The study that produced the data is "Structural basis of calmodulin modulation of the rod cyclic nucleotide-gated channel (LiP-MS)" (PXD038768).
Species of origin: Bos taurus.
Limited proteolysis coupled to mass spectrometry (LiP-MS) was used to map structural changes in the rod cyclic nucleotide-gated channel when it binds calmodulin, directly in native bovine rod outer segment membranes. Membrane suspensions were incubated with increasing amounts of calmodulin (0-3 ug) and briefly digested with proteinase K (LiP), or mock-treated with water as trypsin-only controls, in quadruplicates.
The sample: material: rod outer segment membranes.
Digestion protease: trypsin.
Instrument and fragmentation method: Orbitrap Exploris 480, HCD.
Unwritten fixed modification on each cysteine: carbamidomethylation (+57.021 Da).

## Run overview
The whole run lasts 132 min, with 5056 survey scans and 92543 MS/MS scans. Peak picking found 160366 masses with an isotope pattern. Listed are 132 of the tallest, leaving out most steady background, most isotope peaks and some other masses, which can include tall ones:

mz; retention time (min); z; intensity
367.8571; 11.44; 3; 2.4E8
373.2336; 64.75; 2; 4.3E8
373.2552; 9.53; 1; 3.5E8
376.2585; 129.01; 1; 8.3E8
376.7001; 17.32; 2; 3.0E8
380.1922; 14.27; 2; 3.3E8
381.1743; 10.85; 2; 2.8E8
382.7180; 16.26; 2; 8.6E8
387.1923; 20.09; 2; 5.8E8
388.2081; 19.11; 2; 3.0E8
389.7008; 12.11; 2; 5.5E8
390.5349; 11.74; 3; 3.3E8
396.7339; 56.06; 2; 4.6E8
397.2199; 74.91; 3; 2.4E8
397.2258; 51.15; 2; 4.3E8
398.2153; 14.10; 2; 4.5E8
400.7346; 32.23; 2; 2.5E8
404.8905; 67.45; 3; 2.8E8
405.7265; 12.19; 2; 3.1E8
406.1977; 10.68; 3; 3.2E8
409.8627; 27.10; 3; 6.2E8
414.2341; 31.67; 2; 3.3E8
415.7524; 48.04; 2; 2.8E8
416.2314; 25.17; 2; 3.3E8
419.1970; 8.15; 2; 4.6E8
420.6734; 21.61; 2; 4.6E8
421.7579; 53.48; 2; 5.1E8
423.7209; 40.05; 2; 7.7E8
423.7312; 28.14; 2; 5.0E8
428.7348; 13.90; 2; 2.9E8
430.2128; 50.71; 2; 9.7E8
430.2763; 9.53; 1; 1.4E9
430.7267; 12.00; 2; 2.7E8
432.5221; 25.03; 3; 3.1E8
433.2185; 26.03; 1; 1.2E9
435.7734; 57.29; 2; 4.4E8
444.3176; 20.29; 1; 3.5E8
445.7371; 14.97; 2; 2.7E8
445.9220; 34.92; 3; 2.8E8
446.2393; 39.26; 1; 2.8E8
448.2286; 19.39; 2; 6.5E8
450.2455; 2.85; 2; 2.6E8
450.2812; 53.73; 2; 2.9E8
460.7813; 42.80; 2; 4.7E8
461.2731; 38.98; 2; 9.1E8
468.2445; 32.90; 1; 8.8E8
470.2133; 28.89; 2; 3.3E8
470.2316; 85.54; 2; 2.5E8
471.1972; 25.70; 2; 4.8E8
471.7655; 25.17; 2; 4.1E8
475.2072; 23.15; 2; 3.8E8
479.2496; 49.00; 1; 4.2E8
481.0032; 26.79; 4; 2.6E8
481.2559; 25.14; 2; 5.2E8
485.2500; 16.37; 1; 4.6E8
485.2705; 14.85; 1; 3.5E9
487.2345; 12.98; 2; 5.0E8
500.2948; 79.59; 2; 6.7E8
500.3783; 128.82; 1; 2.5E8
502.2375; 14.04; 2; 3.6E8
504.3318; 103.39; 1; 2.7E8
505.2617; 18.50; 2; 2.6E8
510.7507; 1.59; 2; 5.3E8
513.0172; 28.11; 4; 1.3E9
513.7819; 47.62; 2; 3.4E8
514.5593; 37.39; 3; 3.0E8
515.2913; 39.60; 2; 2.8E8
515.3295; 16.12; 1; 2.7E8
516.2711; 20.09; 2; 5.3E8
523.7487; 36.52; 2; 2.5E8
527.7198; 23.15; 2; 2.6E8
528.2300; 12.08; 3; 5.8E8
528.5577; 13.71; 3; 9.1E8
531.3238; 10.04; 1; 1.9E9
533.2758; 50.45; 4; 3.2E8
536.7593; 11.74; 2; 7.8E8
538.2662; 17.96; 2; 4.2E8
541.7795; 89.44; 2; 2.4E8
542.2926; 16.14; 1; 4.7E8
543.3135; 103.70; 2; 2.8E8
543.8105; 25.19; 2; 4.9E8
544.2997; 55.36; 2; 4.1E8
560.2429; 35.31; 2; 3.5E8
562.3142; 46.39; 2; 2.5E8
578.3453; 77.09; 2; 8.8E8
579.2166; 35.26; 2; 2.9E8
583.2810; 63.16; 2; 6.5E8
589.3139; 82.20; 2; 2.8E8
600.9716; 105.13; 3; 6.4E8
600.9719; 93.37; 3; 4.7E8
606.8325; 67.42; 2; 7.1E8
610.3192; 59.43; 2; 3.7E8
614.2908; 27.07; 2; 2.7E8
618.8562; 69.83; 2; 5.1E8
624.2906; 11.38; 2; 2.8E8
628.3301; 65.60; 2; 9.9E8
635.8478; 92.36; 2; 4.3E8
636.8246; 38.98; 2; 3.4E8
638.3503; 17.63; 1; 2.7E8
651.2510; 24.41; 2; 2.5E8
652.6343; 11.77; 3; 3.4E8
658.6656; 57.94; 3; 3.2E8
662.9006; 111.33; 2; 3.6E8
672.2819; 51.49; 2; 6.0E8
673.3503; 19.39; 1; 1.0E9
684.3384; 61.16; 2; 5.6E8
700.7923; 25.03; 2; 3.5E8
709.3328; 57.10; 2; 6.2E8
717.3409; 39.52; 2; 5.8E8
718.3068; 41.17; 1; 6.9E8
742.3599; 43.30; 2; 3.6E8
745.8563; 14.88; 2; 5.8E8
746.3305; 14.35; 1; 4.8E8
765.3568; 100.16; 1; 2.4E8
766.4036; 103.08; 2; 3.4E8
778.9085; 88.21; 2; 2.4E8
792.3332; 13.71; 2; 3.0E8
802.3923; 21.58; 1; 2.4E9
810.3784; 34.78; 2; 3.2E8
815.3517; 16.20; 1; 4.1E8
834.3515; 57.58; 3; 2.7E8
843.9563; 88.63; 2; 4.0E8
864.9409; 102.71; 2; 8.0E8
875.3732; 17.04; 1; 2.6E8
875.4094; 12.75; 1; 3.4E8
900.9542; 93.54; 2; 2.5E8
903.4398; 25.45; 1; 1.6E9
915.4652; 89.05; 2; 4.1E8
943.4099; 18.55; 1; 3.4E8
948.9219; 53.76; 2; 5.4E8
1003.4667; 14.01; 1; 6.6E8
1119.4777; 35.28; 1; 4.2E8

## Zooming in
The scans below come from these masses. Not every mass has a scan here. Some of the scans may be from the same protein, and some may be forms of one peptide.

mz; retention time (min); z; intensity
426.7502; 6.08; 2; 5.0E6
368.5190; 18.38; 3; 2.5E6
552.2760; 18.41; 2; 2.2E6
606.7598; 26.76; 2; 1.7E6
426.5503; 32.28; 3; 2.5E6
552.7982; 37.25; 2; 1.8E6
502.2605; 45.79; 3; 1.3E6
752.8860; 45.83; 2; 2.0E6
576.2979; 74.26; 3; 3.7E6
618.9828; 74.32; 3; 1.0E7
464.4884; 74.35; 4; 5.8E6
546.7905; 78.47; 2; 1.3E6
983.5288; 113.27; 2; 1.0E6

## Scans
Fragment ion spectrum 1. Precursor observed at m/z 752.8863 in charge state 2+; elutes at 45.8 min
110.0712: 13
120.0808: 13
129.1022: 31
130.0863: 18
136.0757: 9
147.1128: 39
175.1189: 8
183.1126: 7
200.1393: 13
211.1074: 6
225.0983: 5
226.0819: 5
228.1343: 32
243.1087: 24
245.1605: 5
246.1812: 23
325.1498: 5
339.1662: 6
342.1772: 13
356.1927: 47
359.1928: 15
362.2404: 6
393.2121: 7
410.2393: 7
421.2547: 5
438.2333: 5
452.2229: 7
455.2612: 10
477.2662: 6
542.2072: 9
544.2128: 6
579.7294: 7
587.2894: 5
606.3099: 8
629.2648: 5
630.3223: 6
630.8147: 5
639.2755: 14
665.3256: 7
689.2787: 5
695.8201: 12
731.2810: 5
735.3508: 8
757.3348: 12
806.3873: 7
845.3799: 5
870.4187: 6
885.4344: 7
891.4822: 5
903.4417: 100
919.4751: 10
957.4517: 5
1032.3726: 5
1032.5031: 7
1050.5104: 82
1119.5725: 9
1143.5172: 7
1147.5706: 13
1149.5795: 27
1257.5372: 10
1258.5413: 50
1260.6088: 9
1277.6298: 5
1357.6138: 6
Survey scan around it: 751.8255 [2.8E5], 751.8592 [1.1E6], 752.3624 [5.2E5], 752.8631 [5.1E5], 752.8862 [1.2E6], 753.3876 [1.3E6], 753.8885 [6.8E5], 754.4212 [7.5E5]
Assignment: INQVFPAEEDSKK, 0.99
Assignments: immonium F = 120.0808 | y1-H2O = 129.1022 | y1-NH3 = 130.0863 | y1 = 147.1128 | a2 = 200.1393 | b2-NH3 = 211.1074 | b2 = 228.1343 | int NQ = 243.1087 | b3-NH3 = 339.1662 | int NQV = 342.1772 | b3 = 356.1927 | y3 = 362.2404 | b4-NH3 = 438.2333 | y8²⁺ = 452.2229 | b4 = 455.2612 | y4 = 477.2662 | int PAEED = 542.2072 | y5 = 606.3099 | y11-H2O²⁺ = 630.3223 | y11-NH3²⁺ = 630.8147 | y6 = 735.3508 | y7 = 806.3873 | y8-H2O = 885.4344 | y8 = 903.4417 | y9-H2O = 1032.5031 | y9 = 1050.5104 | y10 = 1149.5795 | y11-NH3 = 1260.6088 | y11 = 1277.6298

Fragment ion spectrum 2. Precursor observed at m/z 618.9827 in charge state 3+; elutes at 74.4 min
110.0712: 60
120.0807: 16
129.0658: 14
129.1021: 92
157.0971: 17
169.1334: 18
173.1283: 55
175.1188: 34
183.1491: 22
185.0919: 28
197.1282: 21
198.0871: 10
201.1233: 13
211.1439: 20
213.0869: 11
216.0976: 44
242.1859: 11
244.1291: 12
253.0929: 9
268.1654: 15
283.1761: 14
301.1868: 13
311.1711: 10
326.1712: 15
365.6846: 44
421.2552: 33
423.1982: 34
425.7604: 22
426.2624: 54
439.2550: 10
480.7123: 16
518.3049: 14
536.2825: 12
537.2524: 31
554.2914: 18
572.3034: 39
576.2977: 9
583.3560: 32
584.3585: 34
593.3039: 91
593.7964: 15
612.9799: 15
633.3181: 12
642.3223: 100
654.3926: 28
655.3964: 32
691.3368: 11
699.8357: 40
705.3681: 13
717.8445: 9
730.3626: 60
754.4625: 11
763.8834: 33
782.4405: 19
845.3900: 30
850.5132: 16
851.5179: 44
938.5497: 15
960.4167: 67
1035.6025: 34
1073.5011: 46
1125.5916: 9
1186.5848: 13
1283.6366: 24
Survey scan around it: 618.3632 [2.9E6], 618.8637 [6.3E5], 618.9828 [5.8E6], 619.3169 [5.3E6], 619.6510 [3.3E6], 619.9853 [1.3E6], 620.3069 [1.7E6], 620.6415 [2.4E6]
Assignment: AGSLKDPLLDDHGDFVR, 0.99
Assignments: immonium H = 110.0712 | immonium F = 120.0807 | b2 = 129.0658 | int SL-CO = 173.1283 | y1 = 175.1188 | int PL-CO = 183.1491 | int DP-CO = 185.0919 | b3-H2O = 198.0871 | int SL = 201.1233 | int PL = 211.1439 | int DP = 213.0869 | b3 = 216.0976 | int LK = 242.1859 | int KD = 244.1291 | int DH = 253.0929 | b4-H2O = 311.1711 | int DPL = 326.1712 | y6²⁺ = 365.6846 | y3 = 421.2552 | y7²⁺ = 423.1982 | int DPLL = 439.2550 | y8²⁺ = 480.7123 | y4 = 536.2825 | y9²⁺ = 537.2524 | b6-H2O = 554.2914 | b6 = 572.3034 | y15³⁺ = 576.2977 | y5 = 593.3039 | y10²⁺ = 593.7964 | precursor-H2O³⁺ = 612.9799 | y11-H2O²⁺ = 633.3181 | y11²⁺ = 642.3223 | int PLLDDH = 691.3368 | y12²⁺ = 699.8357 | b14²⁺ = 717.8445 | y6 = 730.3626 | y13²⁺ = 763.8834 | b8 = 782.4405 | y7 = 845.3900 | y8 = 960.4167 | y9 = 1073.5011 | y10 = 1186.5848 | y11 = 1283.6366

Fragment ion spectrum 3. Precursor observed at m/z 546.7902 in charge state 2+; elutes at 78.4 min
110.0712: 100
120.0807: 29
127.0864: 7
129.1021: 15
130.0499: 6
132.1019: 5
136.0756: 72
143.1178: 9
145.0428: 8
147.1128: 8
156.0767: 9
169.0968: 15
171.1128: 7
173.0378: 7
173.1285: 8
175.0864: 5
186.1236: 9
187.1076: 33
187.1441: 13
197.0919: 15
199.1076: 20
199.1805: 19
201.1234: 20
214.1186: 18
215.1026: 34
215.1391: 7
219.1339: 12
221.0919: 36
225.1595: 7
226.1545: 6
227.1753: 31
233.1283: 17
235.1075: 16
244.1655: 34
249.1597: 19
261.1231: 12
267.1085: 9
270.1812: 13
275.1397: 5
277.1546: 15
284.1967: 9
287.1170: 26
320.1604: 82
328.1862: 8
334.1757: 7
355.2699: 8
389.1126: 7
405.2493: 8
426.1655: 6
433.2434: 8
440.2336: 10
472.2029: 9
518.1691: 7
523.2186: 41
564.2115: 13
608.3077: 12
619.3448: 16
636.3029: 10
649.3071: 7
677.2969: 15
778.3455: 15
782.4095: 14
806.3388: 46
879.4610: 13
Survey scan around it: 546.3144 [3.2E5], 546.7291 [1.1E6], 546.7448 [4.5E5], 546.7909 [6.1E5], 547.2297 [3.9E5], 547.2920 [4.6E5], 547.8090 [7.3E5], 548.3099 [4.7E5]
Assignment: VNPYFDIPK, 0.85
Assignments: immonium F = 120.0807 | y1-H2O = 129.1021 | immonium Y = 136.0756 | y1 = 147.1128 | a2 = 186.1236 | b2-NH3 = 197.0919 | b2 = 214.1186 | y2-H2O = 226.1545 | y2 = 244.1655 | int YFD = 426.1655 | y7²⁺ = 440.2336 | int PYFD = 523.2186 | y5 = 619.3448 | int PYFDI = 636.3029 | y6 = 782.4095 | y7 = 879.4610

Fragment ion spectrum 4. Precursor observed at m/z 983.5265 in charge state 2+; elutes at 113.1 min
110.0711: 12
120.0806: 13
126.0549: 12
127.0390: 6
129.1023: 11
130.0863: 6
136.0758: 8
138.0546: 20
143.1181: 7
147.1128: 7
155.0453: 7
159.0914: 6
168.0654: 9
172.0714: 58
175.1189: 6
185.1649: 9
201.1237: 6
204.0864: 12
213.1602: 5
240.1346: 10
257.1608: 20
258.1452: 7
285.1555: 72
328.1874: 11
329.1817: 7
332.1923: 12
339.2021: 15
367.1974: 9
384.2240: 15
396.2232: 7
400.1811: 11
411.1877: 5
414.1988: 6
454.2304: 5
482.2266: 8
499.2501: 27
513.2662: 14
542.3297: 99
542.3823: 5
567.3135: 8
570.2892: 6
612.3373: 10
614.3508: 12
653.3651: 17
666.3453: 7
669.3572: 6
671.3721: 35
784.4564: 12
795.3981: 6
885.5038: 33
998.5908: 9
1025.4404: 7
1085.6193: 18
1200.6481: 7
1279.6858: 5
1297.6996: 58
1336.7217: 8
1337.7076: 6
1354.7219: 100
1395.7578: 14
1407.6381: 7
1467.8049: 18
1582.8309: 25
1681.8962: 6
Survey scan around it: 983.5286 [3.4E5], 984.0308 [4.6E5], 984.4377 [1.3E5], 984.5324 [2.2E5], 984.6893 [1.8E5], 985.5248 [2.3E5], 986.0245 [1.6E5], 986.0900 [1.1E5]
Assignment: GNIVDIGPDSLTIEPLGQK, 0.99
Assignments: y1-H2O = 129.1023 | y1-NH3 = 130.0863 | y1 = 147.1128 | b2-NH3 = 155.0453 | b2 = 172.0714 | int IV-CO = 185.1649 | int SL = 201.1237 | int IV = 213.1602 | a3 = 257.1608 | y2-NH3 = 258.1452 | b3 = 285.1555 | int IVD = 328.1874 | y3 = 332.1923 | b4-NH3 = 367.1974 | b4 = 384.2240 | int PLGQ = 396.2232 | b5-NH3 = 482.2266 | b5 = 499.2501 | y5 = 542.3297 | b6 = 612.3373 | y6-H2O = 653.3651 | b7 = 669.3572 | y6 = 671.3721 | y7 = 784.4564 | y8 = 885.5038 | y9 = 998.5908 | y10 = 1085.6193 | y11 = 1200.6481 | y12-H2O = 1279.6858 | y12 = 1297.6996 | y13-H2O = 1336.7217 | y13 = 1354.7219 | y14 = 1467.8049 | y15 = 1582.8309 | y16 = 1681.8962

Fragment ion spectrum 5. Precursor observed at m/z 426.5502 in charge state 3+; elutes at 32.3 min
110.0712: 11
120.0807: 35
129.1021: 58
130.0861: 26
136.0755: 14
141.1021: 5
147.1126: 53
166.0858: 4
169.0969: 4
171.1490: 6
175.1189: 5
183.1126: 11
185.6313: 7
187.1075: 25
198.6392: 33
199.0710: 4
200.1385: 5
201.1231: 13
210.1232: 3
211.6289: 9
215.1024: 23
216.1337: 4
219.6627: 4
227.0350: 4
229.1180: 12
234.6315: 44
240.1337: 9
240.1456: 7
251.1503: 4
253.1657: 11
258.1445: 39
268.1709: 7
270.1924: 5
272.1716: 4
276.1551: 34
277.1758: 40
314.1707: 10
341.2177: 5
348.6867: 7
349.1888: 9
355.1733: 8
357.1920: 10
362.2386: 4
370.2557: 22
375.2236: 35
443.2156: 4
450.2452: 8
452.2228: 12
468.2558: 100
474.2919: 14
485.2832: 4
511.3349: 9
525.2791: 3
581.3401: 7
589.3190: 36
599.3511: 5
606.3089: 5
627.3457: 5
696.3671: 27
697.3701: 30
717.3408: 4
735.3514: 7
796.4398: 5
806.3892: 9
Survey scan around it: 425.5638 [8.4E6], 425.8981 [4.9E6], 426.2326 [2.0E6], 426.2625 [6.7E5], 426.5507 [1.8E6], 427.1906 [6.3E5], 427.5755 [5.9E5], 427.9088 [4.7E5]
Compared with scan 1, this peptide measures about 227.13 Da lighter. Shared peaks include scan 1's y1, y3, y5, y6, y7 and y8²⁺.
Assignment: QVFPAEEDSKK, 0.99
Assignments: immonium F = 120.0807 | y1-H2O = 129.1021 | y1-NH3 = 130.0861 | y1 = 147.1126 | a2 = 200.1385 | b2-H2O = 210.1232 | b3-H2O = 357.1920 | y3 = 362.2386 | y8-H2O²⁺ = 443.2156 | y8²⁺ = 452.2228 | b5-H2O = 525.2791 | y5 = 606.3089 | y6-H2O = 717.3408 | y6 = 735.3514 | y7 = 806.3892

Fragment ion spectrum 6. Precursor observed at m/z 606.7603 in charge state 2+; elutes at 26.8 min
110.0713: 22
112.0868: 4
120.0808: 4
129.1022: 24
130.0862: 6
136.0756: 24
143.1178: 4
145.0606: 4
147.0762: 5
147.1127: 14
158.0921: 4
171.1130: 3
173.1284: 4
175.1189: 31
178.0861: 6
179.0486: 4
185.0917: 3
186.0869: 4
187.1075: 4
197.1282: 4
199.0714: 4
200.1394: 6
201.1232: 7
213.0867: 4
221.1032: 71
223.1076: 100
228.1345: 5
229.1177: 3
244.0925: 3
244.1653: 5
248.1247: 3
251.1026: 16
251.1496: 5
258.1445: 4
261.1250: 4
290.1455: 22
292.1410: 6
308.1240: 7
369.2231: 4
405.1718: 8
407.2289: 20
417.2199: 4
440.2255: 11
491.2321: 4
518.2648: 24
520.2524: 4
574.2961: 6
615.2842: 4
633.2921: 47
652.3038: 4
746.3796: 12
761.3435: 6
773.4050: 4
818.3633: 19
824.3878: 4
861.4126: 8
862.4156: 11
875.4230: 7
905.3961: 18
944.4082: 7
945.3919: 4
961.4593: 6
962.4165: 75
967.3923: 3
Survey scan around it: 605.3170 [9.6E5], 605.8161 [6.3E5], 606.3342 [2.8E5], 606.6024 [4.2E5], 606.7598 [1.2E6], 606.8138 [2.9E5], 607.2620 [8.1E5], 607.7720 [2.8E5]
Assignment: SYGSGQDIDDR, 0.99
Assignments: immonium R-NH3 = 112.0868 | immonium Y = 136.0756 | int GS = 145.0606 | y1-NH3 = 158.0921 | y1 = 175.1189 | int GQ = 186.0869 | int DI-CO = 201.1232 | a2 = 223.1076 | int DI = 229.1177 | int QD = 244.0925 | b2 = 251.1026 | y2 = 290.1455 | b3 = 308.1240 | y3 = 405.1718 | y6 = 761.3435 | y7 = 818.3633 | y8 = 905.3961 | y9-H2O = 944.4082 | y9-NH3 = 945.3919 | y9 = 962.4165

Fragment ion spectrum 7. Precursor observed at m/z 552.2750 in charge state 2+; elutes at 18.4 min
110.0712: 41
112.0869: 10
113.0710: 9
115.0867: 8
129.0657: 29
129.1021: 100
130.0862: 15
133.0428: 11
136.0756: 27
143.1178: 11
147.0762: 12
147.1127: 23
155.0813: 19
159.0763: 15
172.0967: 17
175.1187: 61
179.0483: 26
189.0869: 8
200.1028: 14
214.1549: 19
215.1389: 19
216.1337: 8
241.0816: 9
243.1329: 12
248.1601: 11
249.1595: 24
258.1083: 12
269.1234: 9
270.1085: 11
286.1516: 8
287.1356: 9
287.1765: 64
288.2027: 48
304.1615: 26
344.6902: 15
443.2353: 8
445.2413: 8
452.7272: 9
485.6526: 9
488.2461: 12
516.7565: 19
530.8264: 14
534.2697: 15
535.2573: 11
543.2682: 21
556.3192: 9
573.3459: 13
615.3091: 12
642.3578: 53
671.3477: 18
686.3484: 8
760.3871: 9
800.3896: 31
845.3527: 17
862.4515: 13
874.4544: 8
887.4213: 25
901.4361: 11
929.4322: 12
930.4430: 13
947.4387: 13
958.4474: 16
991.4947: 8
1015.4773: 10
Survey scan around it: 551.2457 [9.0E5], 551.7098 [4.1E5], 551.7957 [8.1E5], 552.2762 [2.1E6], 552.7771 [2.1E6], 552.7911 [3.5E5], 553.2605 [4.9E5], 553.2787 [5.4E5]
Assignment: AGASEDIRER, 0.99
Assignments: immonium R-NH3 = 112.0869 | b2 = 129.0657 | y1 = 175.1187 | b3 = 200.1028 | b4-H2O = 269.1234 | y2-H2O = 286.1516 | b4 = 287.1356 | y2 = 304.1615 | y5²⁺ = 344.6902 | y3-NH3 = 443.2353 | y7²⁺ = 452.7272 | y8²⁺ = 488.2461 | y9²⁺ = 516.7565 | precursor-H2O²⁺ = 543.2682 | y4-NH3 = 556.3192 | y4 = 573.3459 | y5-NH3 = 671.3477 | b8 = 800.3896 | y7-NH3 = 887.4213 | a9 = 901.4361 | b9 = 929.4322 | b9 M+1 = 930.4430 | y9-NH3 = 1015.4773

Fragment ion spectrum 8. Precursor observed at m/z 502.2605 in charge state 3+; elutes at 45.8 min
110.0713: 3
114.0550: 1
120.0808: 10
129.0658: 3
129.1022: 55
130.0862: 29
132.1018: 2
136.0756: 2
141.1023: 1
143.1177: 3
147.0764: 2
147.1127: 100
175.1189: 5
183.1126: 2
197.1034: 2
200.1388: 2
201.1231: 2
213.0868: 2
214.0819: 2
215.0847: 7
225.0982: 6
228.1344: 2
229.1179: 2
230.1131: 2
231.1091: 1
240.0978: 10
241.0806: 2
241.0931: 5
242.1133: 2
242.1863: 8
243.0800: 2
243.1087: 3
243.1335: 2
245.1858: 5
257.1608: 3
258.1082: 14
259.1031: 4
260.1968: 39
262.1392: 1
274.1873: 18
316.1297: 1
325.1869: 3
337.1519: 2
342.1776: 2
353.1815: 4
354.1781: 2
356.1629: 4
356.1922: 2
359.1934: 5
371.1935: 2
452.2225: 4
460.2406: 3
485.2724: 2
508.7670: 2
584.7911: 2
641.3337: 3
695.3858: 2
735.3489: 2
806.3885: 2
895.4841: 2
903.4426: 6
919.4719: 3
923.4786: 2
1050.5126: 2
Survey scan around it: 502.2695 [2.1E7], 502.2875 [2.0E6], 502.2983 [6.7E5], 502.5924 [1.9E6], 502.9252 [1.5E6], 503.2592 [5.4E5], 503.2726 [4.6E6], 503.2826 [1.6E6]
The same neutral mass as scan 1, in a different charge state and at about the same time. Shared peaks include that scan's b2, b3, y1, y6, y7, y8, y8²⁺ and y9.
Assignment: INQVFPAEEDSKK, 0.99
Assignments: immonium F = 120.0808 | y1-H2O = 129.1022 | y1-NH3 = 130.0862 | y1 = 147.1127 | a2 = 200.1388 | b2 = 228.1344 | int NQV = 342.1776 | b3 = 356.1922 | y8²⁺ = 452.2225 | y4-NH3 = 460.2406 | y6 = 735.3489 | y7 = 806.3885 | y8 = 903.4426 | y9 = 1050.5126

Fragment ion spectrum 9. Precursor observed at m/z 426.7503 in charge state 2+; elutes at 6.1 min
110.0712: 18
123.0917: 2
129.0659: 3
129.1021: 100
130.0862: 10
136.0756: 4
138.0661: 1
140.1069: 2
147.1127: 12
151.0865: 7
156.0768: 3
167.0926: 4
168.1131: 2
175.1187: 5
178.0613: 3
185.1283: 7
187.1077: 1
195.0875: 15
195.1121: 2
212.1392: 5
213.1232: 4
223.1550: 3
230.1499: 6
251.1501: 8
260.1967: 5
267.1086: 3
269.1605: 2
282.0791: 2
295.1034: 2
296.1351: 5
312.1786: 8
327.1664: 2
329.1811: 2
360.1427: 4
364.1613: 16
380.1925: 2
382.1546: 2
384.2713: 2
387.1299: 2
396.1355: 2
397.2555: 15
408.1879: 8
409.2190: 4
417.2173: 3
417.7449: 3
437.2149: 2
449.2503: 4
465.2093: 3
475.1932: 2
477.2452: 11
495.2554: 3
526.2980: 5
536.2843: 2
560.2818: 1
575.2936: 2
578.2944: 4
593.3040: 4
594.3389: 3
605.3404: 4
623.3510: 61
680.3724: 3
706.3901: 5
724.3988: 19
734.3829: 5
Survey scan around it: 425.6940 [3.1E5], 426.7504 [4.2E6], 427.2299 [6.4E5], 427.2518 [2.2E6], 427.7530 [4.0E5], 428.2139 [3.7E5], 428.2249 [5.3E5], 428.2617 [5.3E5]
Assignment: KTPEHLK, 0.99
Assignments: immonium H = 110.0712 | y1-H2O = 129.1021 | y1-NH3 = 130.0862 | y1 = 147.1127 | b2-H2O = 212.1392 | b2-NH3 = 213.1232 | int HL-CO = 223.1550 | b2 = 230.1499 | int HL = 251.1501 | y2 = 260.1967 | int EH = 267.1086 | y5²⁺ = 312.1786 | int PEH = 364.1613 | int EHL = 380.1925 | y3 = 397.2555 | precursor-H2O²⁺ = 417.7449 | int TPEH = 465.2093 | int PEHL = 477.2452 | y4 = 526.2980 | b5-H2O = 575.2936 | b5 = 593.3040 | y5-H2O = 605.3404 | y5 = 623.3510 | b6 = 706.3901 | y6 = 724.3988

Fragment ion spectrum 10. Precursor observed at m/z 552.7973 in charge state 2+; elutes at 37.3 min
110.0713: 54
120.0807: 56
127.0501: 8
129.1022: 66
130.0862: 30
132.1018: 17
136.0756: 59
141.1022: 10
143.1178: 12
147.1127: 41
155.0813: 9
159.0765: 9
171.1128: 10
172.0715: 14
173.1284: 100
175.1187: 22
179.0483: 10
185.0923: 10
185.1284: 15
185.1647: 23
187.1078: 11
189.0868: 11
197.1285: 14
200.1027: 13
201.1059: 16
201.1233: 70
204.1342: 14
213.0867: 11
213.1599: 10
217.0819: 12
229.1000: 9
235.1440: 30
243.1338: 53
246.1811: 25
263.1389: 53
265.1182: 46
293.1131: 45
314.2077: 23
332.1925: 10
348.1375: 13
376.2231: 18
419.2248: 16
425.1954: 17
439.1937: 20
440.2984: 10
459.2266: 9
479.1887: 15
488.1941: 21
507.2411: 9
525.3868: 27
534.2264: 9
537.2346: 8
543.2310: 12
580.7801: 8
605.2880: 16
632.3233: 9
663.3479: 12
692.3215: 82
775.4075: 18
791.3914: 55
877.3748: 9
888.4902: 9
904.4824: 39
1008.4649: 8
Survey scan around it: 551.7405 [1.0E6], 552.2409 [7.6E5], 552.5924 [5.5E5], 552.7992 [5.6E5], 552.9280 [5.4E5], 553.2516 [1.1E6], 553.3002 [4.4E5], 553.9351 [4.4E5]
Assignment: SIIVSGESGAGK, 0.99
Assignments: y1-H2O = 129.1022 | y1-NH3 = 130.0862 | y1 = 147.1127 | a2 = 173.1284 | y2-NH3 = 187.1078 | b2 = 201.1233 | y2 = 204.1342 | b3 = 314.2077 | y4 = 332.1925 | y5 = 419.2248 | y7 = 605.2880 | y8 = 692.3215 | y9 = 791.3914

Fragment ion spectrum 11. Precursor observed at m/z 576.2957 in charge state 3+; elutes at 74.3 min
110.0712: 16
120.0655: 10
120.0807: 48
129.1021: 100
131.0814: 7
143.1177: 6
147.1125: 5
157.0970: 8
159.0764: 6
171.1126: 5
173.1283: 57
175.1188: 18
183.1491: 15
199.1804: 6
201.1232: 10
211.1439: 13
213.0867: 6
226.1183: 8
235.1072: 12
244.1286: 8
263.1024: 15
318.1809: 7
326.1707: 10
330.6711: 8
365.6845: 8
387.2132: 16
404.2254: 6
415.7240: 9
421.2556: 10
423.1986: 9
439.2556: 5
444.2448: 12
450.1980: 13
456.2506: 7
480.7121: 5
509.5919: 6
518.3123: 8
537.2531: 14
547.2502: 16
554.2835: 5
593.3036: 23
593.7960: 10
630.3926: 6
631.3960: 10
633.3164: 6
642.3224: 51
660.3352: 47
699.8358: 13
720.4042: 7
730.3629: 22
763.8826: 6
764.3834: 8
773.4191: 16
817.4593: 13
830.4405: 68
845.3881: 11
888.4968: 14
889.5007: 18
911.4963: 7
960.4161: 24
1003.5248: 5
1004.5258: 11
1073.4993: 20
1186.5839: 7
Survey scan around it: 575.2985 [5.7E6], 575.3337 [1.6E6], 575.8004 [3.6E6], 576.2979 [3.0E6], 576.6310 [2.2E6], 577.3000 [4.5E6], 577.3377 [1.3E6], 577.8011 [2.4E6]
Compared with scan 2, this peptide measures about 128.06 Da lighter. The peaks in common include that scan's y8²⁺, y9, y9²⁺, y10, y10²⁺, y11²⁺, y12²⁺ and y13²⁺. Moved by the same mass: scan 2's b6 to 444.2448 (b4 here).
Assignment: SLKDPLLDDHGDFVR, 0.99
Assignments: immonium H = 110.0712 | immonium F = 120.0807 | a2 = 173.1283 | y1 = 175.1188 | int PL-CO = 183.1491 | b2 = 201.1232 | int PL = 211.1439 | int DP = 213.0867 | int DF-CO = 235.1072 | int KD = 244.1286 | int DF = 263.1024 | int DPL = 326.1707 | y6²⁺ = 365.6845 | y3-NH3 = 404.2254 | y3 = 421.2556 | y7²⁺ = 423.1986 | int DPLL = 439.2556 | b4 = 444.2448 | y8²⁺ = 480.7121 | y13³⁺ = 509.5919 | y9²⁺ = 537.2531 | int PLLDD = 554.2835 | y5 = 593.3036 | y10²⁺ = 593.7960 | y11-H2O²⁺ = 633.3164 | y11²⁺ = 642.3224 | y12²⁺ = 699.8358 | y6 = 730.3629 | y13²⁺ = 763.8826 | y13²⁺ M+1 = 764.3834 | y7 = 845.3881 | y8 = 960.4161 | y9 = 1073.4993 | y10 = 1186.5839

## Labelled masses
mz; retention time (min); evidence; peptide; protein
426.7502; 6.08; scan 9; KTPEHLK; MYO6
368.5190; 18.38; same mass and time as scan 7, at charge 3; AGASEDIRER; MYO6
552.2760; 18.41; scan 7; AGASEDIRER; MYO6
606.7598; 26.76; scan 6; SYGSGQDIDDR; MYO6
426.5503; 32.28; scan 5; QVFPAEEDSKK; MYO6
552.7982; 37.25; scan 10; SIIVSGESGAGK; MYO6
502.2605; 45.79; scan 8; INQVFPAEEDSKK; MYO6
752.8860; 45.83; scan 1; INQVFPAEEDSKK; MYO6
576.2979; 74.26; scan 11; SLKDPLLDDHGDFVR; MYO6
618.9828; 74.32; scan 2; AGSLKDPLLDDHGDFVR; MYO6
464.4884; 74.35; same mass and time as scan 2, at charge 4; AGSLKDPLLDDHGDFVR; MYO6
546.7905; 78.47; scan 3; VNPYFDIPK; MYO6
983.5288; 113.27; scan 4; GNIVDIGPDSLTIEPLGQK; MYO6

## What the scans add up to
- Scans 1, 2, 3, 4, 5, 6, 7, 8, 9, 10 and 11: 10 peptides of Unconventional myosin-VI (MYO6, E1BPK6). These scans cover residues 19-37, 45-57, 97-105, 146-157, 171-181, 253-262 and 296-319 of its 1295 residues.